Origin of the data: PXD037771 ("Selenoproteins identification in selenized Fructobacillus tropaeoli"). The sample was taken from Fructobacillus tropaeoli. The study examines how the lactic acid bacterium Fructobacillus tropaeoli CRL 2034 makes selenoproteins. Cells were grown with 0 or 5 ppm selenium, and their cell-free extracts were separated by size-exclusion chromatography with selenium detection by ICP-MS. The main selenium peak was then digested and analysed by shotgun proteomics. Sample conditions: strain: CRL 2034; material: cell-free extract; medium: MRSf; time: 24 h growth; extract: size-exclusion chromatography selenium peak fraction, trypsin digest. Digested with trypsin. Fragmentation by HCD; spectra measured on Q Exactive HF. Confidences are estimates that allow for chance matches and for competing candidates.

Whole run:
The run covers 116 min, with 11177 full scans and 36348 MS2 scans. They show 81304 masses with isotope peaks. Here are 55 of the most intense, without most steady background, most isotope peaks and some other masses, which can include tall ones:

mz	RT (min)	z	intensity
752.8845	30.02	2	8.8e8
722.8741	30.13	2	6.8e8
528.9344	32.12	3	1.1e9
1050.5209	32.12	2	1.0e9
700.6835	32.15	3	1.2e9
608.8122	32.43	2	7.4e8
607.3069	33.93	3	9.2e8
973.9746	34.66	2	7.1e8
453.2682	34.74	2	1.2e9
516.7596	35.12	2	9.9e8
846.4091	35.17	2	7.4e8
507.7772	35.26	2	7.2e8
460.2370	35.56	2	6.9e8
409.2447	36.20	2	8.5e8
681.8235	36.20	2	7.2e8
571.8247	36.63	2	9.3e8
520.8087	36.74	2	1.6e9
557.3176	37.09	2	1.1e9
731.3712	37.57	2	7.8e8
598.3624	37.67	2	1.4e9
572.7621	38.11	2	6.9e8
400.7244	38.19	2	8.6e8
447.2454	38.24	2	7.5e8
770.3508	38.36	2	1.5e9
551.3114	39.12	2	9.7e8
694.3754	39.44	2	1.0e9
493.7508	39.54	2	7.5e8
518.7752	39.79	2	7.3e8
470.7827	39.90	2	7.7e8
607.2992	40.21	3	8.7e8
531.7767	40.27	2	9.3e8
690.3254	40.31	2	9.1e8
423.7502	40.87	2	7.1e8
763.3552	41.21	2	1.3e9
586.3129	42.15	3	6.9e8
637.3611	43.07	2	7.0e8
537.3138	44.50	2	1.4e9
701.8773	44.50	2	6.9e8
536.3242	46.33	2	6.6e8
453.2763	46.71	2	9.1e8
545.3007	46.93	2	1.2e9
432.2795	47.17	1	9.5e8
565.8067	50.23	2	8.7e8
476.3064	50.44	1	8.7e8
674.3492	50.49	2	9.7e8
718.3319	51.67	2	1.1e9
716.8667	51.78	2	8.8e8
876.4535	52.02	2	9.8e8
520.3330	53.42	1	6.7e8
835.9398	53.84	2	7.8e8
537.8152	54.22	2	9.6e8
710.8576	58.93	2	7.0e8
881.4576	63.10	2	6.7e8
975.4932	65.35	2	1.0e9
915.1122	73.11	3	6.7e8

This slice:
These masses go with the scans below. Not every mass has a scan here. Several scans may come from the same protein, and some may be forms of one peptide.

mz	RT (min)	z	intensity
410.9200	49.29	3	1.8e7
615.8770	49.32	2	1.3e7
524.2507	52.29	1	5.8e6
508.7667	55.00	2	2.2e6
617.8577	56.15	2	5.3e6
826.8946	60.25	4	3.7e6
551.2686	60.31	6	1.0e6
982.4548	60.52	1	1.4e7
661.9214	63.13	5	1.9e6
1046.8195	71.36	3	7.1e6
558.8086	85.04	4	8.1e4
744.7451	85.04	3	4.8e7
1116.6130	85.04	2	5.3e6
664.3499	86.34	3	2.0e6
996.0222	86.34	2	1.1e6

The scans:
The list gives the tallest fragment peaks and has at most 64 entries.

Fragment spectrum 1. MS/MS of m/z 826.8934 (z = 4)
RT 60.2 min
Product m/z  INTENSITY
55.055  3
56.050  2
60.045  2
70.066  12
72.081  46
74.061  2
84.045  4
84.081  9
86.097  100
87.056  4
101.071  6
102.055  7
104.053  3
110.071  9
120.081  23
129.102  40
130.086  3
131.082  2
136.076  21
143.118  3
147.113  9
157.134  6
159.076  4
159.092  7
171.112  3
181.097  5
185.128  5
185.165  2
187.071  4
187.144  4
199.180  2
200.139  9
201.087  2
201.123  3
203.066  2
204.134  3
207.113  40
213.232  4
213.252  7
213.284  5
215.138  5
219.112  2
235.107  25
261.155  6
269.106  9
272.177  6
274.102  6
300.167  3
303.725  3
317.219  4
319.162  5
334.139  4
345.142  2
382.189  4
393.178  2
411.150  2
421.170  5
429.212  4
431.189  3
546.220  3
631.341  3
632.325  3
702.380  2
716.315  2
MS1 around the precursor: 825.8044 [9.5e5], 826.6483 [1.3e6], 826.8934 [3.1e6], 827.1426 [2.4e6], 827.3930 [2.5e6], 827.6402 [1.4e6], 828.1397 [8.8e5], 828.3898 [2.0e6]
Possible peptides: unassigned

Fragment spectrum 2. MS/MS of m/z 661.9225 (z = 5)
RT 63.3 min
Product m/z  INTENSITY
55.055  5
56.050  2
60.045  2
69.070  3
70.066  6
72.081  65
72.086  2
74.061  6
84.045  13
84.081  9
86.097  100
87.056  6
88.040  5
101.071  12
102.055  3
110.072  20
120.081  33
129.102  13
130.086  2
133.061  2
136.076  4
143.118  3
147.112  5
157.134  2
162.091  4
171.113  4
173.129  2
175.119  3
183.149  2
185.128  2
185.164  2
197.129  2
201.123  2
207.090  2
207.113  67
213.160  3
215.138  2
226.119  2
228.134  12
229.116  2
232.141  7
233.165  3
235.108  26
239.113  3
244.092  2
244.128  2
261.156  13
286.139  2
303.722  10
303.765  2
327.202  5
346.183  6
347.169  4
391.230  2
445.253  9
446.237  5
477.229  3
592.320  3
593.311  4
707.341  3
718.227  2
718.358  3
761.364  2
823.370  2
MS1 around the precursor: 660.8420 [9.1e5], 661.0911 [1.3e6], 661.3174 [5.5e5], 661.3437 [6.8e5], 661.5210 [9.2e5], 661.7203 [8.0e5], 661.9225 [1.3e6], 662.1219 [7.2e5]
Possible peptides:
  SFIGGNTHTHVENGITVHDFGAHIFHTDNK selected as M+3 (confidence 55%)
  something unlisted (confidence 45%)
Source protein: UDP-galactopyranose mutase (Glf) (R53137_KAKDMLNK_00475, A0ABM9MQX2), if the peptide is right
Peak identities:
* 60.05 = a1+
* 72.08 = Imm-V
* 74.06 = y1++
* 84.05 = Imm-E-H2O
* 84.08 = Imm-K-NH3
* 86.10 = Imm-L/I
* 87.06 = Imm-N
* 88.04 = Imm-D
* 102.06 = Imm-E
* 110.07 = Imm-H
* 120.08 = Imm-F
* 129.10 = y1-H2O+
* 130.09 = y1-NH3+
* 143.12 = IG-CO internal
* 147.11 = y1+
* 171.11 = IG internal
* 173.13 = TV-CO internal
* 197.13 = IT-H2O internal
* 201.12 = TV internal
* 207.11 = a2+
* 215.14 = IT internal
* 228.13 = IGG internal
* 229.12 = VE internal
* 235.11 = b2+
* 239.11 = TH internal
* 244.09 = EN internal
* 244.13 = y2-NH3+
* 261.16 = y2+
* 477.23 = y4+
* 761.36 = y6+

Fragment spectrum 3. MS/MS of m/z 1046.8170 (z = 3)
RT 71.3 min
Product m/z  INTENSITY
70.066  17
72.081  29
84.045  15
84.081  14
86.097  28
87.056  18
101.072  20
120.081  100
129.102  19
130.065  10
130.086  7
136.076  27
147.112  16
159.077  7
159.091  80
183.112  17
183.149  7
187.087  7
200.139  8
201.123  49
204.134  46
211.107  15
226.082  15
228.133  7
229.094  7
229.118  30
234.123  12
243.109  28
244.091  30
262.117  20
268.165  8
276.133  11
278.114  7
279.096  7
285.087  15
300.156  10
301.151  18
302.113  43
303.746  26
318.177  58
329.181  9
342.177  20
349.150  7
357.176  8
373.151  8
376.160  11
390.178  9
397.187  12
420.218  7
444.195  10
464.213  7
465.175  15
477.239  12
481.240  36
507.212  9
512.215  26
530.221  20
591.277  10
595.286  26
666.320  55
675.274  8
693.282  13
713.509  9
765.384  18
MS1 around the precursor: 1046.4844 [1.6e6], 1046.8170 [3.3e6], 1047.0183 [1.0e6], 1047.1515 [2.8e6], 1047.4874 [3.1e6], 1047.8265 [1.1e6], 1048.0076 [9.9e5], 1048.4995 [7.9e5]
Possible peptides:
  EVWDYVQNFAEFNNFQNQVVANYNGK selected as M+1 (confidence 55%)
  EVWDYVQNFAEFNN(deam)FQNQVVANYNGK (confidence 10%)
  EVWDYVQNFAEFNNFQN(deam)QVVANYNGK (confidence 5%)
  EVWDYVQN(deam)FAEFNNFQNQVVANYNGK (confidence 5%)
  something unlisted (confidence 25%)
Source protein: UDP-galactopyranose mutase (Glf) (R53137_KAKDMLNK_00475, A0ABM9MQX2), if the peptide is right
Peak identities (top candidate):
* 72.08 = Imm-V
* 84.05 = Imm-E-H2O
* 84.08 = Imm-K-NH3
* 87.06 = Imm-N
* 101.07 = Imm-Q
* 120.08 = Imm-F
* 129.10 = y1-H2O+
* 130.09 = y1-NH3+
* 136.08 = Imm-Y
* 147.11 = y1+
* 159.09 = Imm-W
* 200.14 = VQ-CO internal
* 201.12 = a2+
* 204.13 = y2+
* 211.11 = b2-H2O+
* 228.13 = VQ internal
* 229.09 = NN internal
* 229.12 = b2+
* 234.12 = NF-CO internal
* 243.11 = QN internal
* 262.12 = NF internal
* 276.13 = FQ internal
* 278.11 = NY internal
* 279.10 = DY internal
* 301.15 = y3-NH3+
* 302.11 = WD internal
* 318.18 = y3+
* 342.18 = VQN internal
* 349.15 = ANY internal
* 376.16 = FNN internal
* 390.18 = QNF internal
* 397.19 = b3-H2O+
* 464.21 = y4-NH3+
* 465.18 = WDY internal
* 481.24 = y4+
* 512.22 = b4-H2O+
* 530.22 = b4+
* 595.29 = y5+
* 666.32 = y6+
* 675.27 = b5-H2O+
* 693.28 = b5+
* 765.38 = y7+

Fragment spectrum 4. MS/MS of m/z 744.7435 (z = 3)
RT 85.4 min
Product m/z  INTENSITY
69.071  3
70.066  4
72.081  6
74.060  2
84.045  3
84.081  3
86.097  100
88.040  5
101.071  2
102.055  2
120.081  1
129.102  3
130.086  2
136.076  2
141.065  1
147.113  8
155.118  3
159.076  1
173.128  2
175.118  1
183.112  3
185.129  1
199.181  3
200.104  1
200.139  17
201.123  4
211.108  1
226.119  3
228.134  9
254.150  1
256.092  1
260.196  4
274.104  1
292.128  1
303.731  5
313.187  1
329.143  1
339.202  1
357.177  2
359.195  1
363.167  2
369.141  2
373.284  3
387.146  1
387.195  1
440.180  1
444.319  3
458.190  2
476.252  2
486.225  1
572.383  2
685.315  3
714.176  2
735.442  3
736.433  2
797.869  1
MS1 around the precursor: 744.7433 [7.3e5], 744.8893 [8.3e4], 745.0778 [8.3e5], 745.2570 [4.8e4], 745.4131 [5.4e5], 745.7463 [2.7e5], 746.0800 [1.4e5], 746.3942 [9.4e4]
Possible peptides:
  NLEEQAISLIGTDIYQALIK (confidence 99%)
Source protein: UDP-galactopyranose mutase (Glf) (R53137_KAKDMLNK_00475, A0ABM9MQX2)
Peak identities:
* 74.06 = y1++
* 84.05 = Imm-E-H2O
* 84.08 = Imm-K-NH3
* 86.10 = Imm-L/I
* 88.04 = Imm-D
* 101.07 = Imm-Q
* 102.06 = Imm-E
* 129.10 = y1-H2O+
* 130.09 = y1-NH3+
* 136.08 = Imm-Y
* 141.07 = GT-H2O internal
* 147.11 = y1+
* 159.08 = GT internal
* 173.13 = IS-CO internal
* 183.11 = IS-H2O internal
* 185.13 = AI internal
* 200.10 = QA internal
* 200.14 = a2+
* 201.12 = IS internal
* 211.11 = b2-NH3+
* 228.13 = b2+
* 256.09 = GTD-H2O internal
* 260.20 = y2+
* 274.10 = GTD internal
* 292.13 = YQ internal
* 313.19 = QAI internal
* 329.14 = EQA internal
* 357.18 = b3+
* 363.17 = YQA internal
* 373.28 = y3+
* 444.32 = y4+
* 458.19 = EEQA internal
* 476.25 = IYQA internal
* 486.23 = b4+
* 572.38 = y5+
* 685.32 = b6+
* 735.44 = y6+

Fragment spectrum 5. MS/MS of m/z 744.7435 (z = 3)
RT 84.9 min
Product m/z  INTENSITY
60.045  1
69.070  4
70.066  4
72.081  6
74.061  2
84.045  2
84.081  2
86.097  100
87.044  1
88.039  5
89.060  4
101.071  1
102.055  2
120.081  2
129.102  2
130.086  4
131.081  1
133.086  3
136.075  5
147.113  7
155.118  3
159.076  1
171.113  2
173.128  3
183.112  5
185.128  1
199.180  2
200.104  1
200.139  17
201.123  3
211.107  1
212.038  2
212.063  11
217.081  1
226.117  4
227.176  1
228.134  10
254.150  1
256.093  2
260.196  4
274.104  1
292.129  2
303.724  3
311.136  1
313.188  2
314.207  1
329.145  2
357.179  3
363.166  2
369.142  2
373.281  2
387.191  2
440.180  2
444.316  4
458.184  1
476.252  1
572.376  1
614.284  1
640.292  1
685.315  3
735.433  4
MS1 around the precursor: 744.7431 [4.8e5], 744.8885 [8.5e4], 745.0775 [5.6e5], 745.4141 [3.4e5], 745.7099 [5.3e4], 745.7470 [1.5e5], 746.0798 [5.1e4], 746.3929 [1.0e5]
Same precursor as scan 4 and at about the same time. Recurring here: scan 4's b6+, y1+, y1++, y2+, y3+, y4+, y5+ and y6+.
Possible peptides:
  NLEEQAISLIGTDIYQALIK (confidence 99%)
Source protein: UDP-galactopyranose mutase (Glf) (R53137_KAKDMLNK_00475, A0ABM9MQX2)
Peak identities:
* 60.05 = Imm-S
* 74.06 = y1++
* 84.05 = Imm-E-H2O
* 84.08 = Imm-K-NH3
* 86.10 = Imm-L/I
* 88.04 = Imm-D
* 101.07 = Imm-Q
* 102.06 = Imm-E
* 129.10 = y1-H2O+
* 130.09 = y1-NH3+
* 131.08 = GT-CO internal
* 136.08 = Imm-Y
* 147.11 = y1+
* 159.08 = GT internal
* 171.11 = IG internal
* 173.13 = IS-CO internal
* 183.11 = IS-H2O internal
* 185.13 = AI internal
* 199.18 = LI-CO internal
* 200.10 = QA internal
* 200.14 = a2+
* 201.12 = IS internal
* 211.11 = b2-NH3+
* 217.08 = TD internal
* 227.18 = LI internal
* 228.13 = b2+
* 256.09 = GTD-H2O internal
* 260.20 = y2+
* 274.10 = GTD internal
* 292.13 = YQ internal
* 311.14 = EQA-H2O internal
* 313.19 = QAI internal
* 314.21 = ISL internal
* 329.15 = EQA internal
* 357.18 = b3+
* 363.17 = YQA internal
* 373.28 = y3+
* 444.32 = y4+
* 458.18 = EEQA internal
* 476.25 = IYQA internal
* 572.38 = y5+
* 614.28 = b5+
* 685.32 = b6+
* 735.43 = y6+

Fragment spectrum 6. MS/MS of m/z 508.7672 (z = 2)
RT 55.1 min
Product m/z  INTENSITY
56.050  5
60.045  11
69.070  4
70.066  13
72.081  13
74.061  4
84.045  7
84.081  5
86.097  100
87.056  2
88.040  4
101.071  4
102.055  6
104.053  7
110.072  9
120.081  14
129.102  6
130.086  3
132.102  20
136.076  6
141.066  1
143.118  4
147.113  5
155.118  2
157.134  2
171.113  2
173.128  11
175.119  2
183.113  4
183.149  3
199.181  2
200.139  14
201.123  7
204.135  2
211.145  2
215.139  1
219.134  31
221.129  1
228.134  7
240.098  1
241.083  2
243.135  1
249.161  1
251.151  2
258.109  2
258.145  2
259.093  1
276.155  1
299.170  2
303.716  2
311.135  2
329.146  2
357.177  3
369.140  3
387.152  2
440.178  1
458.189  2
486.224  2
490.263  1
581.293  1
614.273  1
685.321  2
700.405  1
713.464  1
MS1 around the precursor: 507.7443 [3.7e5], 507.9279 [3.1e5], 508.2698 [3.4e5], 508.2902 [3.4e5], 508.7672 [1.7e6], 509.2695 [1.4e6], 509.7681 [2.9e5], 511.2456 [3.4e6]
Compared with scan 4, the neutral mass is about 1215.69 Da lighter. Shared peaks include that scan's b2+, b3+, b4+ and b6+.
Possible peptides:
  NLEEQAISL (confidence 99%)
Source protein: UDP-galactopyranose mutase (Glf) (R53137_KAKDMLNK_00475, A0ABM9MQX2)
Peak identities:
* 60.05 = Imm-S
* 84.05 = Imm-E-H2O
* 86.10 = Imm-L/I
* 87.06 = a1+
* 101.07 = Imm-Q
* 102.06 = Imm-E
* 132.10 = y1+
* 200.14 = a2+
* 201.12 = y2-H2O+
* 215.14 = LE-CO internal
* 219.13 = y2+
* 228.13 = b2+
* 240.10 = EQ-H2O internal
* 241.08 = EE-H2O internal
* 243.14 = LE internal
* 258.11 = EQ internal
* 259.09 = EE internal
* 311.14 = EQA-H2O internal
* 329.15 = EQA internal
* 357.18 = b3+
* 369.14 = EEQ-H2O internal
* 387.15 = EEQ internal
* 458.19 = EEQA internal
* 486.22 = b4+
* 614.27 = b5+
* 685.32 = b6+

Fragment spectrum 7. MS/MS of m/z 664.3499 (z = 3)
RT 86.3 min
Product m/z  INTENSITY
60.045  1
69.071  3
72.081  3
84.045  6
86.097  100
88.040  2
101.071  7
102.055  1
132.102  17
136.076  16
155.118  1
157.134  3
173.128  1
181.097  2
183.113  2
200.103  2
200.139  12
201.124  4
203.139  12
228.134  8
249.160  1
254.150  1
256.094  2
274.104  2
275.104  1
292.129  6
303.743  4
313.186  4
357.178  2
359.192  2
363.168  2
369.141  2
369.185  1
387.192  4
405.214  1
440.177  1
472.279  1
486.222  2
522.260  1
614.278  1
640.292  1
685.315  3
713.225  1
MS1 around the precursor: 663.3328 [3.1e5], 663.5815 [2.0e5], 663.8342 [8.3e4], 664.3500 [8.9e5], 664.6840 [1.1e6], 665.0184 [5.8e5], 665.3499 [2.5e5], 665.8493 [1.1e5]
Relative to scan 4, the neutral mass is about 241.18 Da lighter. The peaks in common include that scan's b2+, b3+, b4+ and b6+. Moved by the same mass: that scan's y3+ to 132.10 (y1+ here), y4+ to 203.14 (y2+ here).
Possible peptides:
  NLEEQAISLIGTDIYQAL (confidence 85%)
  something unlisted (confidence 15%)
Source protein: UDP-galactopyranose mutase (Glf) (R53137_KAKDMLNK_00475, A0ABM9MQX2)
Peak identities:
* 60.05 = Imm-S
* 84.05 = Imm-E-H2O
* 86.10 = Imm-L/I
* 88.04 = Imm-D
* 101.07 = Imm-Q
* 102.06 = Imm-E
* 132.10 = y1+
* 136.08 = Imm-Y
* 173.13 = IS-CO internal
* 183.11 = IS-H2O internal
* 200.10 = QA internal
* 200.14 = a2+
* 201.12 = IS internal
* 203.14 = y2+
* 228.13 = b2+
* 256.09 = GTD-H2O internal
* 274.10 = GTD internal
* 292.13 = YQ internal
* 313.19 = y3-H2O+
* 357.18 = b3+
* 363.17 = YQA internal
* 405.21 = IYQ internal
* 486.22 = b4+
* 614.28 = b5+
* 685.32 = b6+

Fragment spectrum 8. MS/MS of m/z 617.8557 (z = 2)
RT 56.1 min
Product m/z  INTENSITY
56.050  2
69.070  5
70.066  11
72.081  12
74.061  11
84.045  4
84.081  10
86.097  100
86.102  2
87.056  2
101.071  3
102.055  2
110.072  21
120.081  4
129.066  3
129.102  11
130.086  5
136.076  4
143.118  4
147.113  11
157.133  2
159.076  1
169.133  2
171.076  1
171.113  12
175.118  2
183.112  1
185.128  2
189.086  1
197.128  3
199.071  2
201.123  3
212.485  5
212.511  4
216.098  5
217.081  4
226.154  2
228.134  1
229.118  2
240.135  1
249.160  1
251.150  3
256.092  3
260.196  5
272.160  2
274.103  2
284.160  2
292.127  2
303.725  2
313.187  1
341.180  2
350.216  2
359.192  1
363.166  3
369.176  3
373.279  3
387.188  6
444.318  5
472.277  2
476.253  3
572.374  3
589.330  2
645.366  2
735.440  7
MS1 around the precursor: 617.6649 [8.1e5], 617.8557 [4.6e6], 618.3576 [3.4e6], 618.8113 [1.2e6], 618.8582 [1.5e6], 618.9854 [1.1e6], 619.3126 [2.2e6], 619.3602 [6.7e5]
Relative to scan 4, the neutral mass is about 997.51 Da lighter. Recurring here: scan 4's y1+, y2+, y3+, y4+, y5+ and y6+.
Possible peptides:
  IGTDIYQALIK (confidence 99%)
Source protein: UDP-galactopyranose mutase (Glf) (R53137_KAKDMLNK_00475, A0ABM9MQX2)
Peak identities:
* 74.06 = Imm-T
* 84.05 = Imm-Q-NH3
* 84.08 = Imm-K-NH3
* 86.10 = Imm-L/I
* 101.07 = Imm-Q
* 129.10 = y1-H2O+
* 130.09 = y1-NH3+
* 136.08 = Imm-Y
* 143.12 = a2+
* 147.11 = y1+
* 157.13 = AL-CO internal
* 159.08 = GT internal
* 171.11 = b2+
* 185.13 = AL internal
* 189.09 = TD-CO internal
* 199.07 = TD-H2O internal
* 201.12 = DI-CO internal
* 217.08 = TD internal
* 229.12 = DI internal
* 256.09 = GTD-H2O internal
* 260.20 = y2+
* 272.16 = b3+
* 274.10 = GTD internal
* 292.13 = YQ internal
* 313.19 = QAL internal
* 359.19 = a4+
* 363.17 = YQA internal
* 369.18 = b4-H2O+
* 373.28 = y3+
* 387.19 = b4+
* 444.32 = y4+
* 476.25 = IYQA internal
* 572.37 = y5+
* 735.44 = y6+

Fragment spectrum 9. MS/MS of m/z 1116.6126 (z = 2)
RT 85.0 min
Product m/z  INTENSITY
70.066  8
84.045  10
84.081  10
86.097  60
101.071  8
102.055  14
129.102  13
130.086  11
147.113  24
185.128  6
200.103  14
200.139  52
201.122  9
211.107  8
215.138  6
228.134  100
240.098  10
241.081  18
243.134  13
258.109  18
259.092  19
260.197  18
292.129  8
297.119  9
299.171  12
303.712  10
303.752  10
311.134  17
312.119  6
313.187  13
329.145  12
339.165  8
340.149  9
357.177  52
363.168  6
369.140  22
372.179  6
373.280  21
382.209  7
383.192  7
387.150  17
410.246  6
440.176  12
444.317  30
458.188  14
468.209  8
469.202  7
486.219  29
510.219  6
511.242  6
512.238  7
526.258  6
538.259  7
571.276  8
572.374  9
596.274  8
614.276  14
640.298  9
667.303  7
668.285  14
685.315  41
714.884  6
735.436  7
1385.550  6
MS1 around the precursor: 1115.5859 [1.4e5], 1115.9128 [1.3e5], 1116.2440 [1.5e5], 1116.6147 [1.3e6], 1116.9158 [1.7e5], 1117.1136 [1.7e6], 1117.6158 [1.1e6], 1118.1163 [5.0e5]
The same neutral mass as scan 4, at another charge and at about the same time. Shared peaks include that scan's b4+, b6+, y1+, y2+, y3+, y4+, y5+ and y6+.
Possible peptides:
  NLEEQAISLIGTDIYQALIK (confidence 99%)
Source protein: UDP-galactopyranose mutase (Glf) (R53137_KAKDMLNK_00475, A0ABM9MQX2)
Peak identities:
* 84.05 = Imm-E-H2O
* 84.08 = Imm-K-NH3
* 86.10 = Imm-L/I
* 101.07 = Imm-Q
* 102.06 = Imm-E
* 129.10 = y1-H2O+
* 130.09 = y1-NH3+
* 147.11 = y1+
* 185.13 = AI internal
* 200.10 = QA internal
* 200.14 = a2+
* 201.12 = IS internal
* 211.11 = b2-NH3+
* 215.14 = LE-CO internal
* 228.13 = b2+
* 240.10 = EQ-H2O internal
* 241.08 = EE-H2O internal
* 243.13 = LE internal
* 258.11 = EQ internal
* 259.09 = EE internal
* 260.20 = y2+
* 292.13 = YQ internal
* 311.13 = EQA-H2O internal
* 313.19 = QAI internal
* 329.15 = EQA internal
* 339.17 = b3-H2O+
* 340.15 = b3-NH3+
* 357.18 = b3+
* 363.17 = YQA internal
* 369.14 = EEQ-H2O internal
* 372.18 = LEE internal
* 373.28 = y3+
* 387.15 = EEQ internal
* 444.32 = y4+
* 458.19 = EEQA internal
* 468.21 = b4-H2O+
* 486.22 = b4+
* 572.37 = y5+
* 614.28 = b5+
* 667.30 = b6-H2O+
* 668.29 = b6-NH3+
* 685.32 = b6+
* 735.44 = y6+

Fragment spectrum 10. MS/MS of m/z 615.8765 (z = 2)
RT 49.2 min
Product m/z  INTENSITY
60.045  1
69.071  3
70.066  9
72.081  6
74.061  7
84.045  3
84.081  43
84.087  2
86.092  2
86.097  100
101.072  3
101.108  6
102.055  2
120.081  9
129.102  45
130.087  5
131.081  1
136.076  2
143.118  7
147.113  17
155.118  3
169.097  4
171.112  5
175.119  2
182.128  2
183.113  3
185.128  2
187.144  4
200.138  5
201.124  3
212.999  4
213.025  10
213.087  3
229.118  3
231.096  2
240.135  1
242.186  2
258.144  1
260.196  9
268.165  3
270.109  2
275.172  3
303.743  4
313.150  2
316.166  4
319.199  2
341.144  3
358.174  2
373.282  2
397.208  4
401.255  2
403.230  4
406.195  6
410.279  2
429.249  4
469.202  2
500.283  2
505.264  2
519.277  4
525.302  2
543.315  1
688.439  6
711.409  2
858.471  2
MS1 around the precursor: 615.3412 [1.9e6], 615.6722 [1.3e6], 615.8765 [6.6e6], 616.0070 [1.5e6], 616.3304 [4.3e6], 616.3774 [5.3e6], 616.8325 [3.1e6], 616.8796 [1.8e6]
Possible peptides:
  KATELPAFIIK (confidence 99%)
Source protein: UDP-galactopyranose mutase (Glf) (R53137_KAKDMLNK_00475, A0ABM9MQX2)
Peak identities:
* 70.07 = Imm-P
* 74.06 = Imm-T
* 84.05 = Imm-E-H2O
* 84.08 = Imm-K-NH3
* 86.10 = Imm-L/I
* 101.11 = a1+
* 102.06 = Imm-E
* 120.08 = Imm-F
* 129.10 = y1-H2O+
* 130.09 = y1-NH3+
* 147.11 = y1+
* 169.10 = PA internal
* 182.13 = b2-H2O+
* 183.11 = b2-NH3+
* 200.14 = b2+
* 213.09 = TE-H2O internal
* 231.10 = TE internal
* 242.19 = y2-H2O+
* 260.20 = y2+
* 316.17 = PAF internal
* 373.28 = y3+
* 429.25 = LPAF internal
* 525.30 = b5-H2O+
* 543.32 = b5+
* 688.44 = y6+
* 711.41 = b7+
* 858.47 = b8+

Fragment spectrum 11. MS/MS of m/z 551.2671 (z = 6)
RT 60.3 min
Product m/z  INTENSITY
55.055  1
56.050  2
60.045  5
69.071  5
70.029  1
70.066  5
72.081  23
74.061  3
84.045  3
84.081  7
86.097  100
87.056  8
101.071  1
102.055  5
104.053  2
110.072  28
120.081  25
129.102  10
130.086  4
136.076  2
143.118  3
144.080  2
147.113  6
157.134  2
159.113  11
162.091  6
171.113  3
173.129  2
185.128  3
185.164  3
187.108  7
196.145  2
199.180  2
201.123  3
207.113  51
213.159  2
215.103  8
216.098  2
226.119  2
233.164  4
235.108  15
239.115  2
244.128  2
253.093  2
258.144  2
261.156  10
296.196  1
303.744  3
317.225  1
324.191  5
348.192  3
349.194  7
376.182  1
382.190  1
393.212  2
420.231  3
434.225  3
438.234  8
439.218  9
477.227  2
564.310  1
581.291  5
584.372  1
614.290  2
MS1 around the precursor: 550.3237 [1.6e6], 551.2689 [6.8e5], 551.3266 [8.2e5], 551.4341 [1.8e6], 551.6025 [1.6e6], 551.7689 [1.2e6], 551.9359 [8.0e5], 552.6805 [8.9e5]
Possible peptides:
  SFIGGNTHTHVENGITVHDFGAHIFHTDNK (confidence 60%)
  something unlisted (confidence 40%)
Source protein: UDP-galactopyranose mutase (Glf) (R53137_KAKDMLNK_00475, A0ABM9MQX2), if the peptide is right
Peak identities:
* 60.05 = a1+
* 72.08 = Imm-V
* 74.06 = y1++
* 84.05 = Imm-E-H2O
* 84.08 = Imm-K-NH3
* 86.10 = Imm-L/I
* 87.06 = Imm-N
* 102.06 = Imm-E
* 110.07 = Imm-H
* 120.08 = Imm-F
* 129.10 = y1-H2O+
* 130.09 = y1-NH3+
* 143.12 = IG-CO internal
* 147.11 = y1+
* 171.11 = IG internal
* 173.13 = TV-CO internal
* 201.12 = TV internal
* 207.11 = a2+
* 216.10 = NT internal
* 235.11 = b2+
* 239.12 = TH internal
* 244.13 = y2-NH3+
* 253.09 = HD internal
* 261.16 = y2+
* 348.19 = b3+
* 376.18 = y3+
* 477.23 = y4+
* 614.29 = y5+

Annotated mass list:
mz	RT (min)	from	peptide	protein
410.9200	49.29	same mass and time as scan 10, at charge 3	KATELPAFIIK	UDP-galactopyranose mutase (Glf) (A0ABM9MQX2)
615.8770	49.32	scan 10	KATELPAFIIK	UDP-galactopyranose mutase (Glf) (A0ABM9MQX2)
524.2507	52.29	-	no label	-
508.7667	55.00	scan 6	NLEEQAISL	UDP-galactopyranose mutase (Glf) (A0ABM9MQX2)
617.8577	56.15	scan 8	IGTDIYQALIK	UDP-galactopyranose mutase (Glf) (A0ABM9MQX2)
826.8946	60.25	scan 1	no label	-
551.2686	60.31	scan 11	SFIGGNTHTHVENGITVHDFGAHIFHTDNK (uncertain)	UDP-galactopyranose mutase (Glf) (A0ABM9MQX2), if the peptide is right
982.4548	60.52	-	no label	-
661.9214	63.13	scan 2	SFIGGNTHTHVENGITVHDFGAHIFHTDNK selected as M+3 (uncertain)	UDP-galactopyranose mutase (Glf) (A0ABM9MQX2), if the peptide is right
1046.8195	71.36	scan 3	EVWDYVQNFAEFNNFQNQVVANYNGK selected as M+1 (uncertain)	UDP-galactopyranose mutase (Glf) (A0ABM9MQX2), if the peptide is right
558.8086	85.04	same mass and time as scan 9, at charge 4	NLEEQAISLIGTDIYQALIK	UDP-galactopyranose mutase (Glf) (A0ABM9MQX2)
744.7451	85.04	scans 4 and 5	NLEEQAISLIGTDIYQALIK	UDP-galactopyranose mutase (Glf) (A0ABM9MQX2)
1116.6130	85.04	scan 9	NLEEQAISLIGTDIYQALIK	UDP-galactopyranose mutase (Glf) (A0ABM9MQX2)
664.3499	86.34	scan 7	NLEEQAISLIGTDIYQAL	UDP-galactopyranose mutase (Glf) (A0ABM9MQX2)
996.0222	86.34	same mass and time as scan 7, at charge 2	NLEEQAISLIGTDIYQAL	UDP-galactopyranose mutase (Glf) (A0ABM9MQX2)

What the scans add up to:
- Scans 4, 5, 6, 7, 8, 9 and 10: 5 peptides of UDP-galactopyranose mutase (Glf) (R53137_KAKDMLNK_00475, A0ABM9MQX2). These scans cover residues 142-161 and 171-181 of its 396 residues. Scans 2, 3 and 11 may belong here too.